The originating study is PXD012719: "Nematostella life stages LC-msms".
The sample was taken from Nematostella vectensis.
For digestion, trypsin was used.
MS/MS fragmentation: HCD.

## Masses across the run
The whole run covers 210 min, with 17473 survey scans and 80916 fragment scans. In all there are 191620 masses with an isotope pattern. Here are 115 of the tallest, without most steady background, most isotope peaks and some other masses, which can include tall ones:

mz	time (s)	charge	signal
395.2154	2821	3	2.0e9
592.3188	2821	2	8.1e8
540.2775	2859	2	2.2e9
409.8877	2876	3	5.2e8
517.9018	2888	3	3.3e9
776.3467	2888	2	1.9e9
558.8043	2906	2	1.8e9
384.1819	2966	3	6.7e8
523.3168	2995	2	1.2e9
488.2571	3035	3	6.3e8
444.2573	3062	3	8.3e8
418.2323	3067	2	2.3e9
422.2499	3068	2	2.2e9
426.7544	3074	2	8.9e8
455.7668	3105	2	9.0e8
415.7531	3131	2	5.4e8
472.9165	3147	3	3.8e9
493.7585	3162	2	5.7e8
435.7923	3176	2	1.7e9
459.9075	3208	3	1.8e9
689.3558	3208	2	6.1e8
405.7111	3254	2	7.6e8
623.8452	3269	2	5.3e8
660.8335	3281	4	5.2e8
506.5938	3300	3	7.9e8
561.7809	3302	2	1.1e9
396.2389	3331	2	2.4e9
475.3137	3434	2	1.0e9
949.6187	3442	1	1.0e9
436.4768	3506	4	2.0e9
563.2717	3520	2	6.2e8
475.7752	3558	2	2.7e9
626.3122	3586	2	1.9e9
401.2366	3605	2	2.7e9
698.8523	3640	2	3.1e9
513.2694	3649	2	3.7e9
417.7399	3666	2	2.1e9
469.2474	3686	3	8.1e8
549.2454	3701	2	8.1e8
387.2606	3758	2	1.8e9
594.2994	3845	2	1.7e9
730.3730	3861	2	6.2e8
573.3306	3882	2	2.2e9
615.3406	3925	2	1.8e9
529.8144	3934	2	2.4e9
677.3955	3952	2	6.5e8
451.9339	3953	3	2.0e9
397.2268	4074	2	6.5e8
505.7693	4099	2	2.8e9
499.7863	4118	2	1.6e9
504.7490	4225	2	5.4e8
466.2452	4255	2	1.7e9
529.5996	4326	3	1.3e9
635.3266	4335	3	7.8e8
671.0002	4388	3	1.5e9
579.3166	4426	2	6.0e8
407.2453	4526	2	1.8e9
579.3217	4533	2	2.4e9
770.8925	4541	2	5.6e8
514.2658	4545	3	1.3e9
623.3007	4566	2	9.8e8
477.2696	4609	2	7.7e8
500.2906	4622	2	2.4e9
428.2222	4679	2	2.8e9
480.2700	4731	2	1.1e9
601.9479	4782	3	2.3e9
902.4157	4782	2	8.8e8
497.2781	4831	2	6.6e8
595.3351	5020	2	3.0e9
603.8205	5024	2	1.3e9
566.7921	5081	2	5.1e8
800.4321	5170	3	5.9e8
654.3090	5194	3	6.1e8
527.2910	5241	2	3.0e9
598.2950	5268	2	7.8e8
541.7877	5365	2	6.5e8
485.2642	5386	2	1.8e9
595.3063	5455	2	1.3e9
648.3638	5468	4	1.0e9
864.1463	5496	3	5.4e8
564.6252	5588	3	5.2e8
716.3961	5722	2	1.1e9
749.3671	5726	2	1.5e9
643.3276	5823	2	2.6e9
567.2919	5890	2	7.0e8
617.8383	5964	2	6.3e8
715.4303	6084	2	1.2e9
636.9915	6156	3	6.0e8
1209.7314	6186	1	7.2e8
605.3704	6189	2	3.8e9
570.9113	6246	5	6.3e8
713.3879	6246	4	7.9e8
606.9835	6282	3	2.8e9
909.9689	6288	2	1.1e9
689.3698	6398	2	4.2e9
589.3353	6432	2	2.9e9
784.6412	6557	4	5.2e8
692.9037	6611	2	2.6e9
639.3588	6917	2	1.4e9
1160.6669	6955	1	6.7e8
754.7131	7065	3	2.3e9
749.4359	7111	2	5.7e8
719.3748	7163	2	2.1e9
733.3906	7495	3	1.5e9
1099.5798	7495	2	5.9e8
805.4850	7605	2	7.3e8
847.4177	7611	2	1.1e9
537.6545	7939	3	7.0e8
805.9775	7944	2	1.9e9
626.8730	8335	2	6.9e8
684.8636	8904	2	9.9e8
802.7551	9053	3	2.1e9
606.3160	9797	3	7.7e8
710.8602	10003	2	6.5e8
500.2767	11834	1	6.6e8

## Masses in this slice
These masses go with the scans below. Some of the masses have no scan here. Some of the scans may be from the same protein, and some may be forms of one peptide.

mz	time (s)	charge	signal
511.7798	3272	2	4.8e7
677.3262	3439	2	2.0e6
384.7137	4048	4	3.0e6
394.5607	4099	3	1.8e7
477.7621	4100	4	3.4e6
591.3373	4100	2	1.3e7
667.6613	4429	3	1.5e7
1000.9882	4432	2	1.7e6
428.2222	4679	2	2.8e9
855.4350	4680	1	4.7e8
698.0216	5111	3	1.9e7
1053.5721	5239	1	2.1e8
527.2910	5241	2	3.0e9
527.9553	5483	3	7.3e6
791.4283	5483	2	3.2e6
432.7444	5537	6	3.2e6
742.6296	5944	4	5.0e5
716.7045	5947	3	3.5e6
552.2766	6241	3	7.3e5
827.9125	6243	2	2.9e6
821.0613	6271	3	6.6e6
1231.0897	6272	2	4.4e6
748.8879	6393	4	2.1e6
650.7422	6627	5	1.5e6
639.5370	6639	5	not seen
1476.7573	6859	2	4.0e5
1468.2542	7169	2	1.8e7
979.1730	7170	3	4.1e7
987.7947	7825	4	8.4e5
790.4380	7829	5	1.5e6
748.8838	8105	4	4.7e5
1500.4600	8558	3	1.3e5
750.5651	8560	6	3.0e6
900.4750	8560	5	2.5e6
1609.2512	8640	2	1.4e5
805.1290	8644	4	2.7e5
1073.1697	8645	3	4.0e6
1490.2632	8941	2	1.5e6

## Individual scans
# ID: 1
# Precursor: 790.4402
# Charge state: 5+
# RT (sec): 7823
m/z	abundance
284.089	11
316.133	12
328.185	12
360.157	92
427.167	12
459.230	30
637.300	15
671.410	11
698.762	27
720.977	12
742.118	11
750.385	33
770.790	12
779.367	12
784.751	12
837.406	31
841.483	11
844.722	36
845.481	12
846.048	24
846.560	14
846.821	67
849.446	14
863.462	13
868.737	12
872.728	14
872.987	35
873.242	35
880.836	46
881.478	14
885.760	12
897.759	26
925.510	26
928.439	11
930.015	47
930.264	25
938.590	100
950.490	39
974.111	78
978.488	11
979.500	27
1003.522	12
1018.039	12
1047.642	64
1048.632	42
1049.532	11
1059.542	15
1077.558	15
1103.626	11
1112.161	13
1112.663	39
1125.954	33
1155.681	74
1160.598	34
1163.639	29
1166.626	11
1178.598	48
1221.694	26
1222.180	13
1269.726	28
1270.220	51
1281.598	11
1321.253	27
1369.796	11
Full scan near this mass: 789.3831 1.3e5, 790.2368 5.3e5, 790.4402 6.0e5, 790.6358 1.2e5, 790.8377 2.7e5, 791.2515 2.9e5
Marked peaks: 938.590 is y17^2; 360.157 is b3; 974.111 is y18^2; 1155.681 is y21^2; 846.821 is y23^3; 1047.642 is y19^2; 1270.220 is y23^2 M+1; 1112.663 is y20^2 M+1; 459.230 is b4; 1269.726 is y23^2; 698.762 is y19^3; 846.048 is y15^2; 1112.161 is y20^2; 720.977 is y13^2; 316.133 is internal PMS; 770.790 is y21^3; 328.185 is internal VEV; 1369.796 is y25^2
Top hit: MVEVLAEEAHVVTPMSEFAGQIHAIVKQKLVLLSTK as its M+2 isotope 90%

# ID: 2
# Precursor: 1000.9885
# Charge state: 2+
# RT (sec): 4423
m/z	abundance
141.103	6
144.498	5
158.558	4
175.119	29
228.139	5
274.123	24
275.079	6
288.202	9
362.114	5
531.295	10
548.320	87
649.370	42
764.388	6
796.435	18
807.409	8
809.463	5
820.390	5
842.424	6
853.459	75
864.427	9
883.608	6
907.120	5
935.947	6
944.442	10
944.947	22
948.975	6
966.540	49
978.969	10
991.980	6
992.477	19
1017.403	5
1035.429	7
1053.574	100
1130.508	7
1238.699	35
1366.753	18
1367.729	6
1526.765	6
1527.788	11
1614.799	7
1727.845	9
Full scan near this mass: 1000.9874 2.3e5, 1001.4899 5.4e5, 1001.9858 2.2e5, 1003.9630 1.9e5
Marked peaks: 1053.574 is y9; 548.320 is y4; 853.459 is y7; 966.540 is y8; 649.370 is y5; 1238.699 is y10; 175.119 is y1; 274.123 is b2; 944.947 is y15^2 M+1; 992.477 is prec-NH3^2; 796.435 is y6; 1366.753 is y11; 944.442 is y15^2; 531.295 is y4-NH3; 1727.845 is y14; 864.427 is y14^2; 288.202 is y2; 807.409 is y13^2; 1035.429 is b8; 1130.508 is b9-H2O; 935.947 is y15-NH3^2; 1526.765 is y12; 275.079 is internal C[Carbamidomethyl]N; 991.980 is prec-H2O^2; 362.114 is internal C[Carbamidomethyl]NS
Top hit: IC[Carbamidomethyl]NSC[Carbamidomethyl]QK[Carbamidomethyl]SLGFTPYLR 90%

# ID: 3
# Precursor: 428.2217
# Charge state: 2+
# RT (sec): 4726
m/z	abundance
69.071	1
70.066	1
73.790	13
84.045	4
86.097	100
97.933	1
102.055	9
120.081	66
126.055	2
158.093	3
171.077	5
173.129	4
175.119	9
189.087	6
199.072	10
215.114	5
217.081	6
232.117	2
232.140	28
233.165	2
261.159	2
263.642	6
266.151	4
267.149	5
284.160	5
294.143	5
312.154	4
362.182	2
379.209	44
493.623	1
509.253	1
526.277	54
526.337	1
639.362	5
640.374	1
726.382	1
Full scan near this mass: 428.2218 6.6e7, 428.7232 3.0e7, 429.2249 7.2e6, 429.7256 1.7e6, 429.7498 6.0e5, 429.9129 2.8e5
Marked peaks: 86.097 is immonium L/I; 120.081 is immonium F; 526.277 is y4; 379.209 is y3; 232.140 is y2; 199.072 is b2-H2O; 175.119 is y1; 102.055 is a1; 217.081 is b2; 189.087 is a2; 263.642 is y4^2; 215.114 is y2-NH3; 639.362 is y5; 312.154 is b3-H2O; 84.045 is immonium E-H2O; 158.093 is y1-NH3; 261.159 is internal IF; 233.165 is internal IF-CO; 362.182 is y3-NH3; 509.253 is y4-NH3
Top hit: ESIFFGR 99%

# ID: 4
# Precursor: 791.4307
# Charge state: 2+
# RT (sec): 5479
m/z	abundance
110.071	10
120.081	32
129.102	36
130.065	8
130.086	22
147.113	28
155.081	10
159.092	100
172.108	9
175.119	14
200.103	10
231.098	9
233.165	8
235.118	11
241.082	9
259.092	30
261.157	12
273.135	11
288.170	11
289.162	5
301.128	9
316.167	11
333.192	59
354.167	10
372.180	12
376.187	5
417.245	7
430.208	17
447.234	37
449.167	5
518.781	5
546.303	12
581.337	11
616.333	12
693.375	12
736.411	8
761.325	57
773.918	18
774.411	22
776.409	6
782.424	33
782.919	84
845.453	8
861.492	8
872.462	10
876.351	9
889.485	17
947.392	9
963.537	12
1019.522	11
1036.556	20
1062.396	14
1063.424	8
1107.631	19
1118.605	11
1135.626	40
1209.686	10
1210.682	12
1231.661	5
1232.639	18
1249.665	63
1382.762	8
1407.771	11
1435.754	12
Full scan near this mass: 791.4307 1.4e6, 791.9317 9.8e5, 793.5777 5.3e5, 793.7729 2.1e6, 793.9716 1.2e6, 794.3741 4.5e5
Marked peaks: 159.092 is immonium W; 782.919 is prec-NH3^2; 1249.665 is b11; 333.192 is y2; 1135.626 is b10; 447.234 is y3; 129.102 is y1-H2O; 782.424 is prec-H2O^2; 120.081 is immonium F; 147.113 is y1; 130.086 is y1-NH3; 1036.556 is b9; 1107.631 is a10; 1232.639 is b11-NH3; 430.208 is y3-NH3; 889.485 is b8; 1435.754 is b12; 616.333 is b11-H2O^2; 546.303 is y4; 693.375 is y5; 273.135 is internal NW-CO; 1019.522 is b9-NH3; 1118.605 is b10-NH3; 316.167 is y2-NH3; 872.462 is b8-NH3; 200.103 is b2; 172.108 is a2; 301.128 is internal NW; 1382.762 is y11; 861.492 is a8; 776.409 is b7; 518.781 is b9^2; 1231.661 is b11-H2O
Top hit: QAGSIRYIFVNWK 99%

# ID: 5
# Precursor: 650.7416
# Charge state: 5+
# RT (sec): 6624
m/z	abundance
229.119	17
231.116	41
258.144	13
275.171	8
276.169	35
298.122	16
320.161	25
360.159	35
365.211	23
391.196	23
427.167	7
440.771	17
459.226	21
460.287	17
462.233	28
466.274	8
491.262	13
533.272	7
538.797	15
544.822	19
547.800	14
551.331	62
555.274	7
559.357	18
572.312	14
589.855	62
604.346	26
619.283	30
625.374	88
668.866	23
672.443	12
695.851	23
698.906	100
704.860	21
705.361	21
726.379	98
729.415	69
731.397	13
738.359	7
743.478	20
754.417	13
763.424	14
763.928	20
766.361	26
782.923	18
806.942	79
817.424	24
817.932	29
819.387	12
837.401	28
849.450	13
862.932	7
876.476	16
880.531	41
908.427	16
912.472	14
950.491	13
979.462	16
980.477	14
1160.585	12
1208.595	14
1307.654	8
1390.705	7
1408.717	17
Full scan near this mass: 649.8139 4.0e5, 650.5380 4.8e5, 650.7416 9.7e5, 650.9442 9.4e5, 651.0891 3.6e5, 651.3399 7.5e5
Marked peaks: 231.116 is b2; 360.159 is b3; 695.851 is b13-H2O^2; 459.226 is b4; 705.361 is b13^2 M+1; 704.860 is b13^2; 763.928 is y13^2; 1408.717 is b13; 912.472 is y16-H2O^2; 572.312 is b5; 1208.595 is b11; 258.144 is y2-NH3; 1307.654 is b12; 275.171 is y2; 555.274 is b10^2; 1390.705 is b13-H2O
Top hit: MVEVLAEEAHVVTPMSEFAGQIHAIVK[Carboxymethyl]QK 30%

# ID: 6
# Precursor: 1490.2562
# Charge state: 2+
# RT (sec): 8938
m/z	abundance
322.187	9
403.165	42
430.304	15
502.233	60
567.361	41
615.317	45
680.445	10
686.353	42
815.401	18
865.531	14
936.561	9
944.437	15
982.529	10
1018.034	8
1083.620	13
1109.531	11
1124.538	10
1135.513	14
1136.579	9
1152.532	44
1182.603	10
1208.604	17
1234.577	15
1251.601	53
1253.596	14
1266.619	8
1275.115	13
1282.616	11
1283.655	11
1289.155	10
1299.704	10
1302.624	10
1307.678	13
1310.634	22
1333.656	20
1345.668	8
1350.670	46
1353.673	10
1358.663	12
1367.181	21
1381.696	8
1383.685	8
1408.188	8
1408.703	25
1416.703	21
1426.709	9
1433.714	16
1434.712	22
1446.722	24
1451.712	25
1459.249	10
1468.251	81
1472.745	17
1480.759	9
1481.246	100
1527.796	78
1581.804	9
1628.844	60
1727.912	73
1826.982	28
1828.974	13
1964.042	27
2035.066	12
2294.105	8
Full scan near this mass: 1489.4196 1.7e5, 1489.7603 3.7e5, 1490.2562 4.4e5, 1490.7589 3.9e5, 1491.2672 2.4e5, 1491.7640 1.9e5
Marked peaks: 1481.246 is prec-H2O^2; 1527.796 is y14; 1727.912 is y16; 1628.844 is y15; 567.361 is y5; 1826.982 is y17; 1964.042 is y18; 430.304 is y4; 1234.577 is b11-H2O; 1135.513 is b10-H2O; 865.531 is y8; 1083.620 is y10; 1358.663 is b25-H2O^2; 2035.066 is y19; 680.445 is y6; 1299.704 is y12; 1182.603 is y22^2; 982.529 is y18^2; 936.561 is y9; 322.187 is internal IHA; 1408.188 is b26-H2O^2; 1018.034 is y19^2
Top hit: MVE[Carboxy]VLAEEAHVVTPMSEFAGQIHAIVK 65%; MVEVLAE[Carboxy]EAHVVTPMSEFAGQIHAIVK 5%; MVEVLAEE[Carboxy]AHVVTPMSEFAGQIHAIVK 5%
Same sequence; the site is what is uncertain.

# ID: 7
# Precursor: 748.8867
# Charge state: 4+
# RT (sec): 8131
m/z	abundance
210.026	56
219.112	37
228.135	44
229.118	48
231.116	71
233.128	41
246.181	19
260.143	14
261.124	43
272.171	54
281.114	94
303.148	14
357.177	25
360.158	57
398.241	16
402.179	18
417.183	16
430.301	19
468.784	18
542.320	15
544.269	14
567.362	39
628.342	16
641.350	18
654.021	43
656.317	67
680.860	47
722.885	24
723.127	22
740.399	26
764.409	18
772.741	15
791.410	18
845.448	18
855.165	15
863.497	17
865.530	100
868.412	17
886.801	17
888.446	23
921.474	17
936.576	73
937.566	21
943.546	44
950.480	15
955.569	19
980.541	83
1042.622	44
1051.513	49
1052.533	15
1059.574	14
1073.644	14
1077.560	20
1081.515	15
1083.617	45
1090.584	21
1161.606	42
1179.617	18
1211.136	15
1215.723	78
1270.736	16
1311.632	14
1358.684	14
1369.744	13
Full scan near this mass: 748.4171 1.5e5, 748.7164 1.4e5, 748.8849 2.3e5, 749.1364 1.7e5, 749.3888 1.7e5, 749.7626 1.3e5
Marked peaks: 865.530 is y8; 936.576 is y9; 231.116 is b2; 360.158 is b3; 1083.617 is y10; 567.362 is y5; 246.181 is y2; 430.301 is y4; 764.409 is y14^2; 845.448 is y23^3; 468.784 is y9^2; 641.350 is y12-H2O^2; 921.474 is y25^3; 417.183 is internal TPMS; 542.320 is y10^2; 1211.136 is y22^2
Top hit: MVEVLAEEAH[Carbamidomethyl]VVTPMSEFAGQIHAIVK 25%; MVEVLAE[Carbamidomethyl]EAHVVTPMSEFAGQIHAIVK 5%; MVEVLAEE[Carbamidomethyl]AHVVTPMSEFAGQIHAIVK 5%
Same sequence; the site is what is uncertain.

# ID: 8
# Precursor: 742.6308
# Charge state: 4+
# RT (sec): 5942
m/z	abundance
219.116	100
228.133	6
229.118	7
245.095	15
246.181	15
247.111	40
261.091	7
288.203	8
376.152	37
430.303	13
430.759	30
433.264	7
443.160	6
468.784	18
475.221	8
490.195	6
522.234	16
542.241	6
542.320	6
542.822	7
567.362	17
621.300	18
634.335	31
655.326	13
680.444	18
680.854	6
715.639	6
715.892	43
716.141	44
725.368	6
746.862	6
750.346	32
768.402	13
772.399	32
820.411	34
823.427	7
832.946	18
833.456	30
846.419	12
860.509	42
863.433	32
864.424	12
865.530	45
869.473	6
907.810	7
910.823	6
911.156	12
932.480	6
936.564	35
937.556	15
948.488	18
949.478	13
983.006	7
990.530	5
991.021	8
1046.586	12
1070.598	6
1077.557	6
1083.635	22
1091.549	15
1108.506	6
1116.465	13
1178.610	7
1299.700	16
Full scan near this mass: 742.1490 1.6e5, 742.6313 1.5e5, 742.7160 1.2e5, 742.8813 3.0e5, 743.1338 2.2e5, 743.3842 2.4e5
Marked peaks: 219.116 is a2; 865.530 is y8; 247.111 is b2; 376.152 is b3; 936.564 is y9; 772.399 is y14^2; 1083.635 is y10; 468.784 is y9^2; 680.444 is y6; 567.362 is y5; 1299.700 is y12; 246.181 is y2; 430.303 is y4; 475.221 is b4; 907.810 is y25^3; 433.264 is y8^2; 542.822 is y10^2 M+1; 542.320 is y10^2; 990.530 is y18^2
Top hit: M[Oxidation]VEVLAEEAHVVTPM[Oxidation]SEFAGQIHAIVK 99%

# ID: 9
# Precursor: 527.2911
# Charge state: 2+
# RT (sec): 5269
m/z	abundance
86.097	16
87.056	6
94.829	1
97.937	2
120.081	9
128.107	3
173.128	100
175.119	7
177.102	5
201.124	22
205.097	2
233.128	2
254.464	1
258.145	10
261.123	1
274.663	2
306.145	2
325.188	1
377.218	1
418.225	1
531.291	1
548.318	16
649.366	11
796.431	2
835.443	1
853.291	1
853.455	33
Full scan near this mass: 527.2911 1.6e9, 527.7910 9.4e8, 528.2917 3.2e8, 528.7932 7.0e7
Against scan 2, the neutral mass is about 947.39 Da lighter. The peaks in common include that scan's y1, y4, y5, y6 and y7.
Marked peaks: 173.128 is a2; 853.455 is y7; 201.124 is b2; 548.318 is y4; 86.097 is immonium L/I; 649.366 is y5; 258.145 is b3; 120.081 is immonium F; 175.119 is y1; 177.102 is internal GF-CO; 205.097 is internal GF; 306.145 is internal GFT; 274.663 is y4^2; 796.431 is y6; 233.128 is internal PY-CO; 531.291 is y4-NH3; 261.123 is internal PY; 325.188 is y5^2; 418.225 is y7-H2O^2; 835.443 is y7-H2O
Top hit: SLGFTPYLR 99%

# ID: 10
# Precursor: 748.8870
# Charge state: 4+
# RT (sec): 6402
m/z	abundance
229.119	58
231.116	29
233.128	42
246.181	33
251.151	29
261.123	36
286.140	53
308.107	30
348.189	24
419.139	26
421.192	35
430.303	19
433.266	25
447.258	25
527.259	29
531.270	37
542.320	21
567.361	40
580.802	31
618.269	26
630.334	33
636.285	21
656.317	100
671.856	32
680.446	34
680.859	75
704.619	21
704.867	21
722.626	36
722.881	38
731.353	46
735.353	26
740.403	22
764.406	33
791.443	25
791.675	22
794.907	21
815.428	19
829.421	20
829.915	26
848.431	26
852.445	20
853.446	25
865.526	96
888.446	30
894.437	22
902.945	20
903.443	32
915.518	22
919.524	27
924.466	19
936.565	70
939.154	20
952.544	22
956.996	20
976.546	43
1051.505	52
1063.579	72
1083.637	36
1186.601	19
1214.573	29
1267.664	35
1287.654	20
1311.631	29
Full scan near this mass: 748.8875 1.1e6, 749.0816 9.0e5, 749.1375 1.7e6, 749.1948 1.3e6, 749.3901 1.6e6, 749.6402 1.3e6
Marked peaks: 865.526 is y8; 936.565 is y9; 567.361 is y5; 1083.637 is y10; 1267.664 is y23^2; 680.446 is y6; 246.181 is y2; 764.406 is y14^2; 231.116 is b2; 433.266 is y8^2; 542.320 is y10^2; 430.303 is y4
Top hit: MVEVLAEEAH[Carbamidomethyl]VVTPMSEFAGQIHAIVK 15%; MVEVLAE[Carbamidomethyl]EAHVVTPMSEFAGQIHAIVK 10%; MVE[Carbamidomethyl]VLAEEAHVVTPMSEFAGQIHAIVK 5%
Same sequence; the site is what is uncertain.

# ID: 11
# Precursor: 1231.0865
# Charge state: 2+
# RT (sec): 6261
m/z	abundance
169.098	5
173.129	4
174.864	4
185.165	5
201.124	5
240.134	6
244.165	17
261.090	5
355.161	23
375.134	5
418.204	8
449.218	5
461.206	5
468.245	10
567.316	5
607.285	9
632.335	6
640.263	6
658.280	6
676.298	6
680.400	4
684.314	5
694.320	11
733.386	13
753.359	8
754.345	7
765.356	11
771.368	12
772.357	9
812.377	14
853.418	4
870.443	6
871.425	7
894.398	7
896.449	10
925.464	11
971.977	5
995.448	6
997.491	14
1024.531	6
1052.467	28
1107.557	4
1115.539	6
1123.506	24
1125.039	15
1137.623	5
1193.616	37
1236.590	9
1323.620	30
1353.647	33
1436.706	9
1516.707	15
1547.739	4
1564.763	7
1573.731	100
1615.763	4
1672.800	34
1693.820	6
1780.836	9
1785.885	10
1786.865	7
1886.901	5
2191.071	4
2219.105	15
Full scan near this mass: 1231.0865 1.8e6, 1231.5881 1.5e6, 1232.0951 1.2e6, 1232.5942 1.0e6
Marked peaks: 1573.731 is y13; 1193.616 is y10; 1672.800 is y14; 1353.647 is y11; 1516.707 is y12; 997.491 is y8; 733.386 is y6; 771.368 is b7-H2O; 896.449 is y7; 1785.885 is y15; 772.357 is b7-NH3; 418.204 is y3; 871.425 is b8-NH3; 870.443 is b8-H2O; 632.335 is y5; 676.298 is b6; 658.280 is b6-H2O; 201.124 is b2; 375.134 is internal MEN; 461.206 is b4; 261.090 is internal ME; 1547.739 is b14-H2O; 173.129 is a2
Top hit: TVMENTLVGYC[Carbamidomethyl]PVTYTTLNER 99%

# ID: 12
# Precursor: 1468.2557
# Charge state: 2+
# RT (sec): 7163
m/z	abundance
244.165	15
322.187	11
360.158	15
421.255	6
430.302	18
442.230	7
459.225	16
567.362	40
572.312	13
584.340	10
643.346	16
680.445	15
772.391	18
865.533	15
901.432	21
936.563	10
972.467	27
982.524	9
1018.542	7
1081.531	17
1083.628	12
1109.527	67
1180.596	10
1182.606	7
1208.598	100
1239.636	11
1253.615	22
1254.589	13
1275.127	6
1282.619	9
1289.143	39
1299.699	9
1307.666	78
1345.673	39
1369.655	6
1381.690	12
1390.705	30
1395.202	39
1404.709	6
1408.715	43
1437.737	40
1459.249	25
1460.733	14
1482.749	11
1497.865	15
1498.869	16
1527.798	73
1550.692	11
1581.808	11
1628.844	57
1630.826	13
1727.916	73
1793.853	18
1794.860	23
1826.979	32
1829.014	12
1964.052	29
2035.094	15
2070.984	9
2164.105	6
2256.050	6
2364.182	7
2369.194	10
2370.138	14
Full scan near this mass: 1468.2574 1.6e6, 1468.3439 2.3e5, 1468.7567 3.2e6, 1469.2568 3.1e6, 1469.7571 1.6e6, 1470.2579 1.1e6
Compared with scan 8, the neutral mass is about 32.00 Da lighter. Recurring here: scan 8's y4, y5, y6, y8, y9, y10 and y12.
Marked peaks: 1208.598 is b11; 1307.666 is b12; 1527.798 is y14; 1727.916 is y16; 1109.527 is b10; 1628.844 is y15; 1408.715 is b13; 567.362 is y5; 1395.202 is b26^2; 1345.673 is b25^2; 1826.979 is y17; 1390.705 is b13-H2O; 1964.052 is y18; 972.467 is b9; 1459.249 is prec-H2O^2; 1253.615 is b23^2; 901.432 is b8; 430.302 is y4; 772.391 is b7; 1081.531 is a10; 459.225 is b4; 643.346 is b6; 360.158 is b3; 865.533 is y8; 680.445 is y6; 2035.094 is y19; 572.312 is b5; 1083.628 is y10; 322.187 is internal IHA; 1180.596 is a11; 936.563 is y9; 2070.984 is b19; 1299.699 is y12; 982.524 is y18^2; 1182.606 is y22^2; 2364.182 is y22; 2164.105 is y20; 2256.050 is b21; 421.255 is internal HAIV
Top hit: MVEVLAEEAHVVTPMSEFAGQIHAIVK 99%

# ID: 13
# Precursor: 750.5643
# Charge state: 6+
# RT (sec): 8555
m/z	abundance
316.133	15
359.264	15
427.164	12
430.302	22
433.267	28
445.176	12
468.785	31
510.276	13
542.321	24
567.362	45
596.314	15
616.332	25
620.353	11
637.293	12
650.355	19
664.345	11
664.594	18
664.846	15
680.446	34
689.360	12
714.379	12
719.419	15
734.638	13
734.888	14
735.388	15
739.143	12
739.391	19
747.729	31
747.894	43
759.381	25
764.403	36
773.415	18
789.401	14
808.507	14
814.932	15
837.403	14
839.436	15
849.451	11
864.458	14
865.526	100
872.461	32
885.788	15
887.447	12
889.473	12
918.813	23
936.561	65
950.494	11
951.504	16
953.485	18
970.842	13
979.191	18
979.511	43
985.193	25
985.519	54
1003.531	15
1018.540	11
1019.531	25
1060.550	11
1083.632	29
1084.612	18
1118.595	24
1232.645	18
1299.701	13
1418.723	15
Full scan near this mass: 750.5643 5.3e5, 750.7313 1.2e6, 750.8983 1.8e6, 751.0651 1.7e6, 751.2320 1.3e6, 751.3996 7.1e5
Relative to scan 12, this peptide measures about 1562.85 Da heavier. Shared peaks include that scan's y4, y5, y6, y8, y9, y10 and y12.
Marked peaks: 865.526 is y8; 936.561 is y9; 567.362 is y5; 747.894 is prec-NH3^6 M+1; 764.403 is y14^2; 680.446 is y6; 872.461 is b8-NH3; 747.729 is prec-NH3^6; 468.785 is y9^2; 1083.632 is y10; 433.267 is y8^2; 616.332 is b11-H2O^2; 759.381 is b7-NH3; 1019.531 is b9-NH3; 542.321 is y10^2; 1118.595 is b10-NH3; 430.302 is y4; 650.355 is y12^2; 1232.645 is b21^2; 773.415 is b13-H2O^2; 953.485 is b16-NH3^2; 814.932 is y15^2; 316.133 is internal PMS; 596.314 is b6-NH3; 1418.723 is b12-NH3; 839.436 is b14-NH3^2; 359.264 is y3; 808.507 is y7; 864.458 is y16^2; 1299.701 is y12; 510.276 is b9-NH3^2; 445.176 is internal PMSE; 1018.540 is b9-H2O
Top hit: QAGSIRYIFVNWKMVEVLAEEAHVVTPMSEFAGQIHAIVK 90%

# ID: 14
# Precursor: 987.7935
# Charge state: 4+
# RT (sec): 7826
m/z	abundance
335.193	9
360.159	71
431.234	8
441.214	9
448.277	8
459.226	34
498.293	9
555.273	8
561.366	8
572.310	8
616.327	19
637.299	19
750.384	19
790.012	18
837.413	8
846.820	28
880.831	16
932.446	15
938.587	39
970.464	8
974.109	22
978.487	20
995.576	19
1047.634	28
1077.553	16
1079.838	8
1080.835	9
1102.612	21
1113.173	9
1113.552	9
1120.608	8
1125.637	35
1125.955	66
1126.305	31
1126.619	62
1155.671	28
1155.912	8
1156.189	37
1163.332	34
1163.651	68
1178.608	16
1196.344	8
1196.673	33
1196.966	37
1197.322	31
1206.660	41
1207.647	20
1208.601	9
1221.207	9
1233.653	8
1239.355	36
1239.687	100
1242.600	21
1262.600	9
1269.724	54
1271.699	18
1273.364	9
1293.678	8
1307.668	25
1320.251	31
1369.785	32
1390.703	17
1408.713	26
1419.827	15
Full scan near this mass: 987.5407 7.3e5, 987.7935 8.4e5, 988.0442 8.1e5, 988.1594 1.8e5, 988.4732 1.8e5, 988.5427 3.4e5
Marked peaks: 1239.687 is y34^3 M+1; 360.159 is b3; 1269.724 is y23^2; 938.587 is y17^2; 1239.355 is y34^3; 1125.637 is y31^3; 459.226 is b4; 1163.332 is y32^3; 1196.673 is y33^3 M+1; 1369.785 is y25^2; 1320.251 is y24^2; 1047.634 is y19^2; 1155.671 is y21^2; 846.820 is y23^3; 1408.713 is b13; 1307.668 is b12; 974.109 is y18^2; 1390.703 is b13-H2O; 1208.601 is b11; 335.193 is y3; 1221.207 is y22^2; 441.214 is b4-H2O; 1196.344 is y33^3; 561.366 is y5; 555.273 is b10^2; 572.310 is b5; 431.234 is a4; 448.277 is y4; 1233.653 is b34^3
Top hit: MVEVLAEEAHVVTPMSEFAGQIHAIVKQKLVLLSTK as its M+2 isotope 90%

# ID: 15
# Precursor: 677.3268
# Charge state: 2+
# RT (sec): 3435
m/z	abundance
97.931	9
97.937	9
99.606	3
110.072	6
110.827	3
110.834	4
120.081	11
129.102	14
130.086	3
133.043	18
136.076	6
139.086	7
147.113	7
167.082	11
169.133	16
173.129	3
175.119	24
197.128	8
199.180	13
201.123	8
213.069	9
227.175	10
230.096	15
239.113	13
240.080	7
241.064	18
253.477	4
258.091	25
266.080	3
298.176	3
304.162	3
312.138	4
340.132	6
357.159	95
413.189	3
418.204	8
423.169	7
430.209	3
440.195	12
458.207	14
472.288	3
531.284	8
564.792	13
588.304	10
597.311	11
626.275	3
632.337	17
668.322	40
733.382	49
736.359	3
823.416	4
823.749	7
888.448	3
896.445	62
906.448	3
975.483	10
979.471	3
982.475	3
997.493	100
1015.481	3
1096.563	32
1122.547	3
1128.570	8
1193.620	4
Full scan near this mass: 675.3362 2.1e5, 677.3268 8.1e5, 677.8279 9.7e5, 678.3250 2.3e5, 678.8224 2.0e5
Against scan 11, the neutral mass is about 1107.52 Da lighter. Shared peaks include scan 11's y3, y5, y6, y7, y8 and y10.
Marked peaks: 997.493 is y8; 357.159 is b3; 896.445 is y7; 733.382 is y6; 668.322 is prec-H2O^2; 1096.563 is y9; 258.091 is b2; 175.119 is y1; 133.043 is a1; 632.337 is y5; 169.133 is internal PV-CO; 230.096 is a2; 458.207 is b4; 440.195 is b4-H2O; 597.311 is y10^2; 588.304 is y10-H2O^2; 197.128 is internal PV; 531.284 is y4; 201.123 is internal VT; 418.204 is y3; 240.080 is b2-H2O; 136.076 is immonium Y; 1193.620 is y10; 298.176 is internal PVT; 173.129 is internal VT-CO; 430.209 is a4; 304.162 is y2
Top hit: C[Carbamidomethyl]PVTYTTLNER 99%

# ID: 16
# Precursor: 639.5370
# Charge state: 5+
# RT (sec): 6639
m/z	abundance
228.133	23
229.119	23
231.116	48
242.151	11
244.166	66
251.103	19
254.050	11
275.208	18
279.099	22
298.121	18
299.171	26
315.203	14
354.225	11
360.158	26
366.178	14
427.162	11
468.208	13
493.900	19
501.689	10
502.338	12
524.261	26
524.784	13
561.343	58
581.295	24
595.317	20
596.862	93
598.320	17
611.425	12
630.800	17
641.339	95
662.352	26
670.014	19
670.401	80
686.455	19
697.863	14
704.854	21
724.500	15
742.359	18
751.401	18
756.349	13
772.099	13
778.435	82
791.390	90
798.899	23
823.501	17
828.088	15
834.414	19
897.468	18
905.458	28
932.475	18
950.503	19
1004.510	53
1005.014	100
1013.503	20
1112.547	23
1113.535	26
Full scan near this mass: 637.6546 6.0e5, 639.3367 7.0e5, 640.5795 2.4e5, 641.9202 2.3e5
Marked peaks: 596.862 is y11^2; 778.435 is y14^2; 670.401 is y12^2; 561.343 is y10^2; 231.116 is b2; 360.158 is b3; 299.171 is internal GQI; 704.854 is b13^2; 595.317 is y16^3; 686.455 is y6; 823.501 is y7; 502.338 is y4
Top hit: MVEVLAEEAHVVTPMSEFAGQIHAIVKQK as its M+2 isotope 90%

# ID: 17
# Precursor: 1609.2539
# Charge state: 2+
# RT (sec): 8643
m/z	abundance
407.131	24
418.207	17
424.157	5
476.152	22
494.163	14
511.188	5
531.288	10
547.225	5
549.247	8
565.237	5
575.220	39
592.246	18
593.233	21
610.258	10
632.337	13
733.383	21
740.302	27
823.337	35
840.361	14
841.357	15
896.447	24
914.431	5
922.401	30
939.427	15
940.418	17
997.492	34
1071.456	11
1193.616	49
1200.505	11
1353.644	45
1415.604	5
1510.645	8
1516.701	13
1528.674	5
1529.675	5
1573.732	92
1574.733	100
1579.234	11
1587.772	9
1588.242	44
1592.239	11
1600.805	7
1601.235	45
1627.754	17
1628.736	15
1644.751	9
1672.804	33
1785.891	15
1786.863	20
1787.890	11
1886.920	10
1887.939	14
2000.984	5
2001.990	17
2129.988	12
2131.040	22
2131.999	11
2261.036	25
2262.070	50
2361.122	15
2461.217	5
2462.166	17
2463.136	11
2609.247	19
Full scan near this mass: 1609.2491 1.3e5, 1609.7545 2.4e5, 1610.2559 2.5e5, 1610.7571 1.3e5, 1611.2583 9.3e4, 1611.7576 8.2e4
Compared with scan 11, the neutral mass is about 756.33 Da heavier. Recurring here: scan 11's y7, y8, y10, y11, y12, y13, y14 and y15.
Marked peaks: 1574.733 is y13 M+1; 1573.732 is y13; 1193.616 is y10; 1353.644 is y11; 997.492 is y8; 1672.804 is y14; 740.302 is b6-NH3; 2261.036 is y19; 407.131 is b3-NH3; 896.447 is y7; 593.233 is b5-NH3; 733.383 is y6; 592.246 is b5-H2O; 1627.754 is b14-NH3; 940.418 is b8-NH3; 418.207 is y3; 939.427 is b8-H2O; 841.357 is b7-NH3; 1785.891 is y15; 1887.939 is y16 M+1; 494.163 is b4-NH3; 840.361 is b7-H2O; 632.337 is y5; 1516.701 is y12; 2129.988 is y18; 1200.505 is b10-NH3; 1071.456 is b9-NH3; 1886.920 is y16; 610.258 is b5; 531.288 is y4; 1644.751 is b14; 1529.675 is b13-NH3 M+1; 424.157 is b3; 2000.984 is y17; 1415.604 is b12-NH3; 511.188 is b4; 1528.674 is b13-NH3
Top hit: [Carbamyl]-HENSVFTVMENTLVGYC[Carbamidomethyl]PVTYTTLNER 90%

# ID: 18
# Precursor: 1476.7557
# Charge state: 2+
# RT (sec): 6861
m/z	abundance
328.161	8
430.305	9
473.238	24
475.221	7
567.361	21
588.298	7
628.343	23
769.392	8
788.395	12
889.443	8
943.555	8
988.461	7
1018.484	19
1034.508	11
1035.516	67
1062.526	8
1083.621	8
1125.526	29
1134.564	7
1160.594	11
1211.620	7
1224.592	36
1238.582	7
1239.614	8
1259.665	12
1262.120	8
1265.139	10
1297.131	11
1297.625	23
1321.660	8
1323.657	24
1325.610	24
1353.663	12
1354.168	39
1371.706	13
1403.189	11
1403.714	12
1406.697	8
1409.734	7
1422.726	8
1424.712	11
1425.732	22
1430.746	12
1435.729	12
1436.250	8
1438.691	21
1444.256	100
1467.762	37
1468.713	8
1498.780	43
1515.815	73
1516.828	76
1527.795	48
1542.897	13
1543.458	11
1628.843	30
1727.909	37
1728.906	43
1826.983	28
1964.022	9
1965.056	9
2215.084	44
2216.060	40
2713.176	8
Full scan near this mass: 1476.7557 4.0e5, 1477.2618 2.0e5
Marked peaks: 1444.256 is prec-CH4SO^2; 1527.795 is y14; 1728.906 is y16 M+1; 1354.168 is b25^2 M+1; 1727.909 is y16; 1224.592 is b11; 1628.843 is y15; 1125.526 is b10; 1826.983 is y17; 1323.657 is b12; 1297.625 is b24^2 M+1; 567.361 is y5; 1259.665 is b12-CH4SO; 788.395 is b7; 1353.663 is b25^2; 1430.746 is y13; 1403.189 is b26^2; 1424.712 is b13; 1297.131 is b24^2; 1160.594 is b11-CH4SO; 430.305 is y4; 1964.022 is y18; 1083.621 is y10; 1406.697 is b13-H2O; 475.221 is b4; 588.298 is b5; 988.461 is b9
Top hit: M[Oxidation]VEVLAEEAHVVTPMSEFAGQIHAIVK as its M+1 isotope 99%

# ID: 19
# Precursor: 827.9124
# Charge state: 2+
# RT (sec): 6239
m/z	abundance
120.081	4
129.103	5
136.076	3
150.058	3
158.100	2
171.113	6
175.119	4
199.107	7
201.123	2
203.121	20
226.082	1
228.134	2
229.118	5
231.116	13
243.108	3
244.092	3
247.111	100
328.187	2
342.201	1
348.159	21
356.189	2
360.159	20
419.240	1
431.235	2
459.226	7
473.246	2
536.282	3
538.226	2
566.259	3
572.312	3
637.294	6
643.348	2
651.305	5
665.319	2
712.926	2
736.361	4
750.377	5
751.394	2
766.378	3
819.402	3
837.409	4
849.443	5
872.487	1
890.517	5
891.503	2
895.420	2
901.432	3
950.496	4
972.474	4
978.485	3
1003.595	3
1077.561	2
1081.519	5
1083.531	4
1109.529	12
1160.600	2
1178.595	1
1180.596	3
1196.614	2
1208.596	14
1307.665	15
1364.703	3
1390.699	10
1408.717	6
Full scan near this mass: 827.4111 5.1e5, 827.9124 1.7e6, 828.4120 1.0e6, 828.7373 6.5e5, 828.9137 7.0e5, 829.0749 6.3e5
Relative to scan 12, the neutral mass is about 1280.69 Da lighter. The peaks in common include that scan's b5, b6, b8, b9, b10, b11, b12 and b13. Moved by the same mass: that scan's y14 to 247.111 (y2 here), y15 to 348.159 (y3 here).
Marked peaks: 247.111 is y2; 348.159 is y3; 203.121 is a2; 360.159 is b3; 1307.665 is b12; 1208.596 is b11; 231.116 is b2; 1109.529 is b10; 1390.699 is b13-H2O; 459.226 is b4; 199.107 is internal TP; 1408.717 is b13; 171.113 is internal TP-CO; 229.118 is internal VE; 972.474 is b9; 572.312 is b5; 819.402 is prec-NH3^2; 150.058 is y1; 1180.596 is a11; 901.432 is b8; 201.123 is internal VT; 431.235 is a4; 328.187 is internal VEV; 643.348 is b6; 342.201 is internal EVL; 1178.595 is y11-H2O
Top hit: MVEVLAEEAHVVTPM 99%

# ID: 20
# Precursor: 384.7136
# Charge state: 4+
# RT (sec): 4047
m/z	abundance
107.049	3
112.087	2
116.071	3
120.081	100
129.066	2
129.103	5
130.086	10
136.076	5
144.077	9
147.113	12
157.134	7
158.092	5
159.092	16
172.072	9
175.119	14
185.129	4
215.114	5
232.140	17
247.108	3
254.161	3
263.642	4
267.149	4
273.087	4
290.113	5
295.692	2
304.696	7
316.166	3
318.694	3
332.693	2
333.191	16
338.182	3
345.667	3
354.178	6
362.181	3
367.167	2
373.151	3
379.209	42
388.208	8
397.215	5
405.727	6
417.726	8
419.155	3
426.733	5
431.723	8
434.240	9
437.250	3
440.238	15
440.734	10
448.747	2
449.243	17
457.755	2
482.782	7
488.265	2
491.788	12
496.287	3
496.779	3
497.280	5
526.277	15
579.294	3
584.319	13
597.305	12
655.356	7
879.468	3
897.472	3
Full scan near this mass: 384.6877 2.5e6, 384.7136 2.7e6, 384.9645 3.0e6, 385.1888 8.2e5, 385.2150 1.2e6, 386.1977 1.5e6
Against scan 3, the neutral mass is about 680.40 Da heavier. Recurring here: that scan's y1, y2, y3, y4 and y4^2. Moved by the same mass: that scan's b2 to 897.472 (b7 here).
Marked peaks: 120.081 is immonium F; 379.209 is y3; 232.140 is y2; 449.243 is b7^2; 526.277 is y4; 440.238 is b7-H2O^2; 175.119 is y1; 440.734 is b7-NH3^2; 405.727 is b6^2; 397.215 is b6-NH3^2; 158.092 is y1-NH3; 215.114 is y2-NH3; 263.642 is y4^2; 897.472 is b7; 362.181 is y3-NH3; 254.161 is b2; 496.779 is b8-H2O^2; 496.287 is b4; 879.468 is b7-H2O; 112.087 is immonium R-NH3; 332.693 is b5-NH3^2
Top hit: RPEIK[Carbamidomethyl]ESIFFGR 55%; RPEIKE[Carbamidomethyl]SIFFGR 15%
Same sequence; the site is what is uncertain.

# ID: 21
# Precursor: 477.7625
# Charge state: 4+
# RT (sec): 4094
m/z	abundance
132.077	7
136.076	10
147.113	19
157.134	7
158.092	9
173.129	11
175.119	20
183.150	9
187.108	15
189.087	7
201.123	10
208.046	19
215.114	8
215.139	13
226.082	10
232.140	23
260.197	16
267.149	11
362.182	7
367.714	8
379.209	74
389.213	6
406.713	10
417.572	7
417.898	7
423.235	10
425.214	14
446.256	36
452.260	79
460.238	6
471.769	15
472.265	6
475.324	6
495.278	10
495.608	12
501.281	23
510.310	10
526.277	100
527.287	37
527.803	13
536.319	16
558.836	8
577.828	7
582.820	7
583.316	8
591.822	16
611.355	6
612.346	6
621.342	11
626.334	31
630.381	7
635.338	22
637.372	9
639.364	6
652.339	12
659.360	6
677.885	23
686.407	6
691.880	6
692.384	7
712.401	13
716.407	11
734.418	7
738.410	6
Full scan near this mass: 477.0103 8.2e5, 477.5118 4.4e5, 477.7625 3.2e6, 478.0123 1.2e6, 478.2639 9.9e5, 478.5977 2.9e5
Against scan 3, this peptide measures about 1052.59 Da heavier. The peaks in common include that scan's y1, y2, y3, y4 and y5.
Marked peaks: 526.277 is y4; 379.209 is y3; 626.334 is b10-H2O^2; 232.140 is y2; 635.338 is b10^2; 175.119 is y1; 591.822 is b9^2; 406.713 is b6^2; 158.092 is y1-NH3; 583.316 is b9-NH3^2; 215.114 is y2-NH3; 692.384 is b11^2 M+1; 362.182 is y3-NH3; 582.820 is b9-H2O^2; 691.880 is b11^2; 639.364 is y5
Top hit: C[Carbamidomethyl]LRRPEIKESIFFGR 99%

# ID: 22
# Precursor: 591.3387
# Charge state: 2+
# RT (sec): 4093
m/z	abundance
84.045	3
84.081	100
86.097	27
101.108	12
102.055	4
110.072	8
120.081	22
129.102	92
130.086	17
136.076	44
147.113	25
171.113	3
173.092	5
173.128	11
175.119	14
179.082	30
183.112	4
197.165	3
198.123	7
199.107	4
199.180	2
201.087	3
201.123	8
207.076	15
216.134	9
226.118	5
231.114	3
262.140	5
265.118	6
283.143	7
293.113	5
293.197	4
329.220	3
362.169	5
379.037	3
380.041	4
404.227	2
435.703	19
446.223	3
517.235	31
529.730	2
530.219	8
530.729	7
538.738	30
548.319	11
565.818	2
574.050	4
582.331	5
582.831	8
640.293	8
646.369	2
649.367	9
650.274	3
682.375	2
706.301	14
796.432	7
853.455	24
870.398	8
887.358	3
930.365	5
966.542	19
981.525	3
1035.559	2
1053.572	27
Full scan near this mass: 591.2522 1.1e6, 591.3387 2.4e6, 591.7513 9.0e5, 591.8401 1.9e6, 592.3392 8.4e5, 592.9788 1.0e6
Relative to scan 9, the neutral mass is about 128.10 Da heavier. The peaks in common include that scan's y1, y4, y5, y6 and y7. Moved by the same mass: scan 9's b2 to 329.220 (b3 here).
Marked peaks: 84.081 is immonium K-NH3; 136.076 is immonium Y; 86.097 is immonium L/I; 1053.572 is y9; 853.455 is y7; 120.081 is immonium F; 966.542 is y8; 175.119 is y1; 101.108 is a1; 548.319 is y4; 216.134 is b2; 649.367 is y5; 198.123 is b2-H2O; 796.432 is y6; 582.331 is prec-H2O^2; 362.169 is internal TPY; 199.107 is b2-NH3; 329.220 is b3; 1035.559 is y9-H2O
Top hit: KSLGFTPYLR 99%

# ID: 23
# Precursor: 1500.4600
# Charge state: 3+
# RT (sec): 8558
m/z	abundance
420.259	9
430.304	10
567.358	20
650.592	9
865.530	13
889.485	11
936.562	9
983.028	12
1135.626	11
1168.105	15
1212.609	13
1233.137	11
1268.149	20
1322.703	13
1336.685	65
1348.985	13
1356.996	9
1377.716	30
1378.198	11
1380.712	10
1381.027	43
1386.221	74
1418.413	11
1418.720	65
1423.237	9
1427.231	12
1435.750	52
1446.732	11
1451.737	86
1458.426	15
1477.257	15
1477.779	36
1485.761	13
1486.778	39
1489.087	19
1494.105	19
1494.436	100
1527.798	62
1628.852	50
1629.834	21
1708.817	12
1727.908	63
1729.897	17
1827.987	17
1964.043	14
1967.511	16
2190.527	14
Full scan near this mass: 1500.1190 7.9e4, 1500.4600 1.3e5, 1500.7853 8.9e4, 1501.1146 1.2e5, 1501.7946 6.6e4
Marked peaks: 1494.436 is prec-NH3^3; 1386.221 is b24^2; 1418.720 is b12-NH3; 1336.685 is b23^2; 1727.908 is y16; 1527.798 is y14; 1435.750 is b12; 1628.852 is y15; 1477.779 is b26-NH3^2; 1377.716 is b24-NH3^2; 567.358 is y5; 1268.149 is b22^2; 1494.105 is prec-H2O^3; 1168.105 is b20^2; 1477.257 is b26-H2O^2; 1964.043 is y18; 865.530 is y8; 1427.231 is b25-NH3^2; 889.485 is b8; 1135.626 is b10; 430.304 is y4; 936.562 is y9
Top hit: QAGSIRYIFVNWKMVEVLAEEAHVVTPMSEFAGQIHAIVK as its M+1 isotope 90%

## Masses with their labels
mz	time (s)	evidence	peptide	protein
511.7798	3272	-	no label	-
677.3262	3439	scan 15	C[Carbamidomethyl]PVTYTTLNER	Vitellogenin (A7S177)
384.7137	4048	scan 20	RPEIK[Carbamidomethyl]ESIFFGR (uncertain)	Vitellogenin (A7S177), if the peptide is right
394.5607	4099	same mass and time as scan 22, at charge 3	KSLGFTPYLR	Vitellogenin (A7S177)
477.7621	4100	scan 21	C[Carbamidomethyl]LRRPEIKESIFFGR	Vitellogenin (A7S177)
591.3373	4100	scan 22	KSLGFTPYLR	Vitellogenin (A7S177)
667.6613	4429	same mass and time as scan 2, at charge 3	IC[Carbamidomethyl]NSC[Carbamidomethyl]QK[Carbamidomethyl]SLGFTPYLR	Vitellogenin (A7S177)
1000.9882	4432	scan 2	IC[Carbamidomethyl]NSC[Carbamidomethyl]QK[Carbamidomethyl]SLGFTPYLR	Vitellogenin (A7S177)
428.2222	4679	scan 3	ESIFFGR	Vitellogenin (A7S177)
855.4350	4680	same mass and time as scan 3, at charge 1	ESIFFGR	Vitellogenin (A7S177)
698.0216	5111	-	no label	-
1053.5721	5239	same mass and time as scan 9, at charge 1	SLGFTPYLR	Vitellogenin (A7S177)
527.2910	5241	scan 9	SLGFTPYLR	Vitellogenin (A7S177)
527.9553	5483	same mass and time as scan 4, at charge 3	QAGSIRYIFVNWK	Vitellogenin (A7S177)
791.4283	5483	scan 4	QAGSIRYIFVNWK	Vitellogenin (A7S177)
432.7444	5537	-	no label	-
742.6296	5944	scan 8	M[Oxidation]VEVLAEEAHVVTPM[Oxidation]SEFAGQIHAIVK	Vitellogenin (A7S177)
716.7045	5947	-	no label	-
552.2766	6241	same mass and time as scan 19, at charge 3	MVEVLAEEAHVVTPM	Vitellogenin (A7S177)
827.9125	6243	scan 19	MVEVLAEEAHVVTPM	Vitellogenin (A7S177)
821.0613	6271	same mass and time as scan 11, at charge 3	TVMENTLVGYC[Carbamidomethyl]PVTYTTLNER	Vitellogenin (A7S177)
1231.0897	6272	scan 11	TVMENTLVGYC[Carbamidomethyl]PVTYTTLNER	Vitellogenin (A7S177)
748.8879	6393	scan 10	MVEVLAEEAH[Carbamidomethyl]VVTPMSEFAGQIHAIVK (only a guess)	Vitellogenin (A7S177), if the peptide is right
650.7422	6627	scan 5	MVEVLAEEAHVVTPMSEFAGQIHAIVK[Carboxymethyl]QK (only a guess)	Vitellogenin (A7S177), if the peptide is right
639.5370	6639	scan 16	MVEVLAEEAHVVTPMSEFAGQIHAIVKQK as its M+2 isotope	Vitellogenin (A7S177)
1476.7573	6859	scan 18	M[Oxidation]VEVLAEEAHVVTPMSEFAGQIHAIVK as its M+1 isotope	Vitellogenin (A7S177)
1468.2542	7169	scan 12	MVEVLAEEAHVVTPMSEFAGQIHAIVK	Vitellogenin (A7S177)
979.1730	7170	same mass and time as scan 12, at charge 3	MVEVLAEEAHVVTPMSEFAGQIHAIVK	Vitellogenin (A7S177)
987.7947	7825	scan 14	MVEVLAEEAHVVTPMSEFAGQIHAIVKQKLVLLSTK as its M+2 isotope	Vitellogenin (A7S177)
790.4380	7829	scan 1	MVEVLAEEAHVVTPMSEFAGQIHAIVKQKLVLLSTK as its M+2 isotope	Vitellogenin (A7S177)
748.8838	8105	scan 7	MVEVLAEEAH[Carbamidomethyl]VVTPMSEFAGQIHAIVK (only a guess)	Vitellogenin (A7S177), if the peptide is right
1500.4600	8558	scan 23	QAGSIRYIFVNWKMVEVLAEEAHVVTPMSEFAGQIHAIVK as its M+1 isotope	Vitellogenin (A7S177)
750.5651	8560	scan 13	QAGSIRYIFVNWKMVEVLAEEAHVVTPMSEFAGQIHAIVK	Vitellogenin (A7S177)
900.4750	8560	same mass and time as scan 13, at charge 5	QAGSIRYIFVNWKMVEVLAEEAHVVTPMSEFAGQIHAIVK	Vitellogenin (A7S177)
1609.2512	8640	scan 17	[Carbamyl]-HENSVFTVMENTLVGYC[Carbamidomethyl]PVTYTTLNER	Vitellogenin (A7S177)
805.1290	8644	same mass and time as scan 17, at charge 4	[Carbamyl]-HENSVFTVMENTLVGYC[Carbamidomethyl]PVTYTTLNER	Vitellogenin (A7S177)
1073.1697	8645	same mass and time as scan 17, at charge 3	[Carbamyl]-HENSVFTVMENTLVGYC[Carbamidomethyl]PVTYTTLNER	Vitellogenin (A7S177)
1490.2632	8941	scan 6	MVE[Carboxy]VLAEEAHVVTPMSEFAGQIHAIVK (site uncertain)	Vitellogenin (A7S177)

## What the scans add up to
- Scans 1, 2, 3, 4, 6, 8, 9, 11, 12, 13, 14, 15, 16, 17, 18, 19, 21, 22 and 23: 14 peptides of Vitellogenin (NEMVEDRAFT_v1g205229, A7S177). These scans cover residues 219-245 and 264-343 of its 1488 residues. Scans 5, 7, 10 and 20 may belong here too.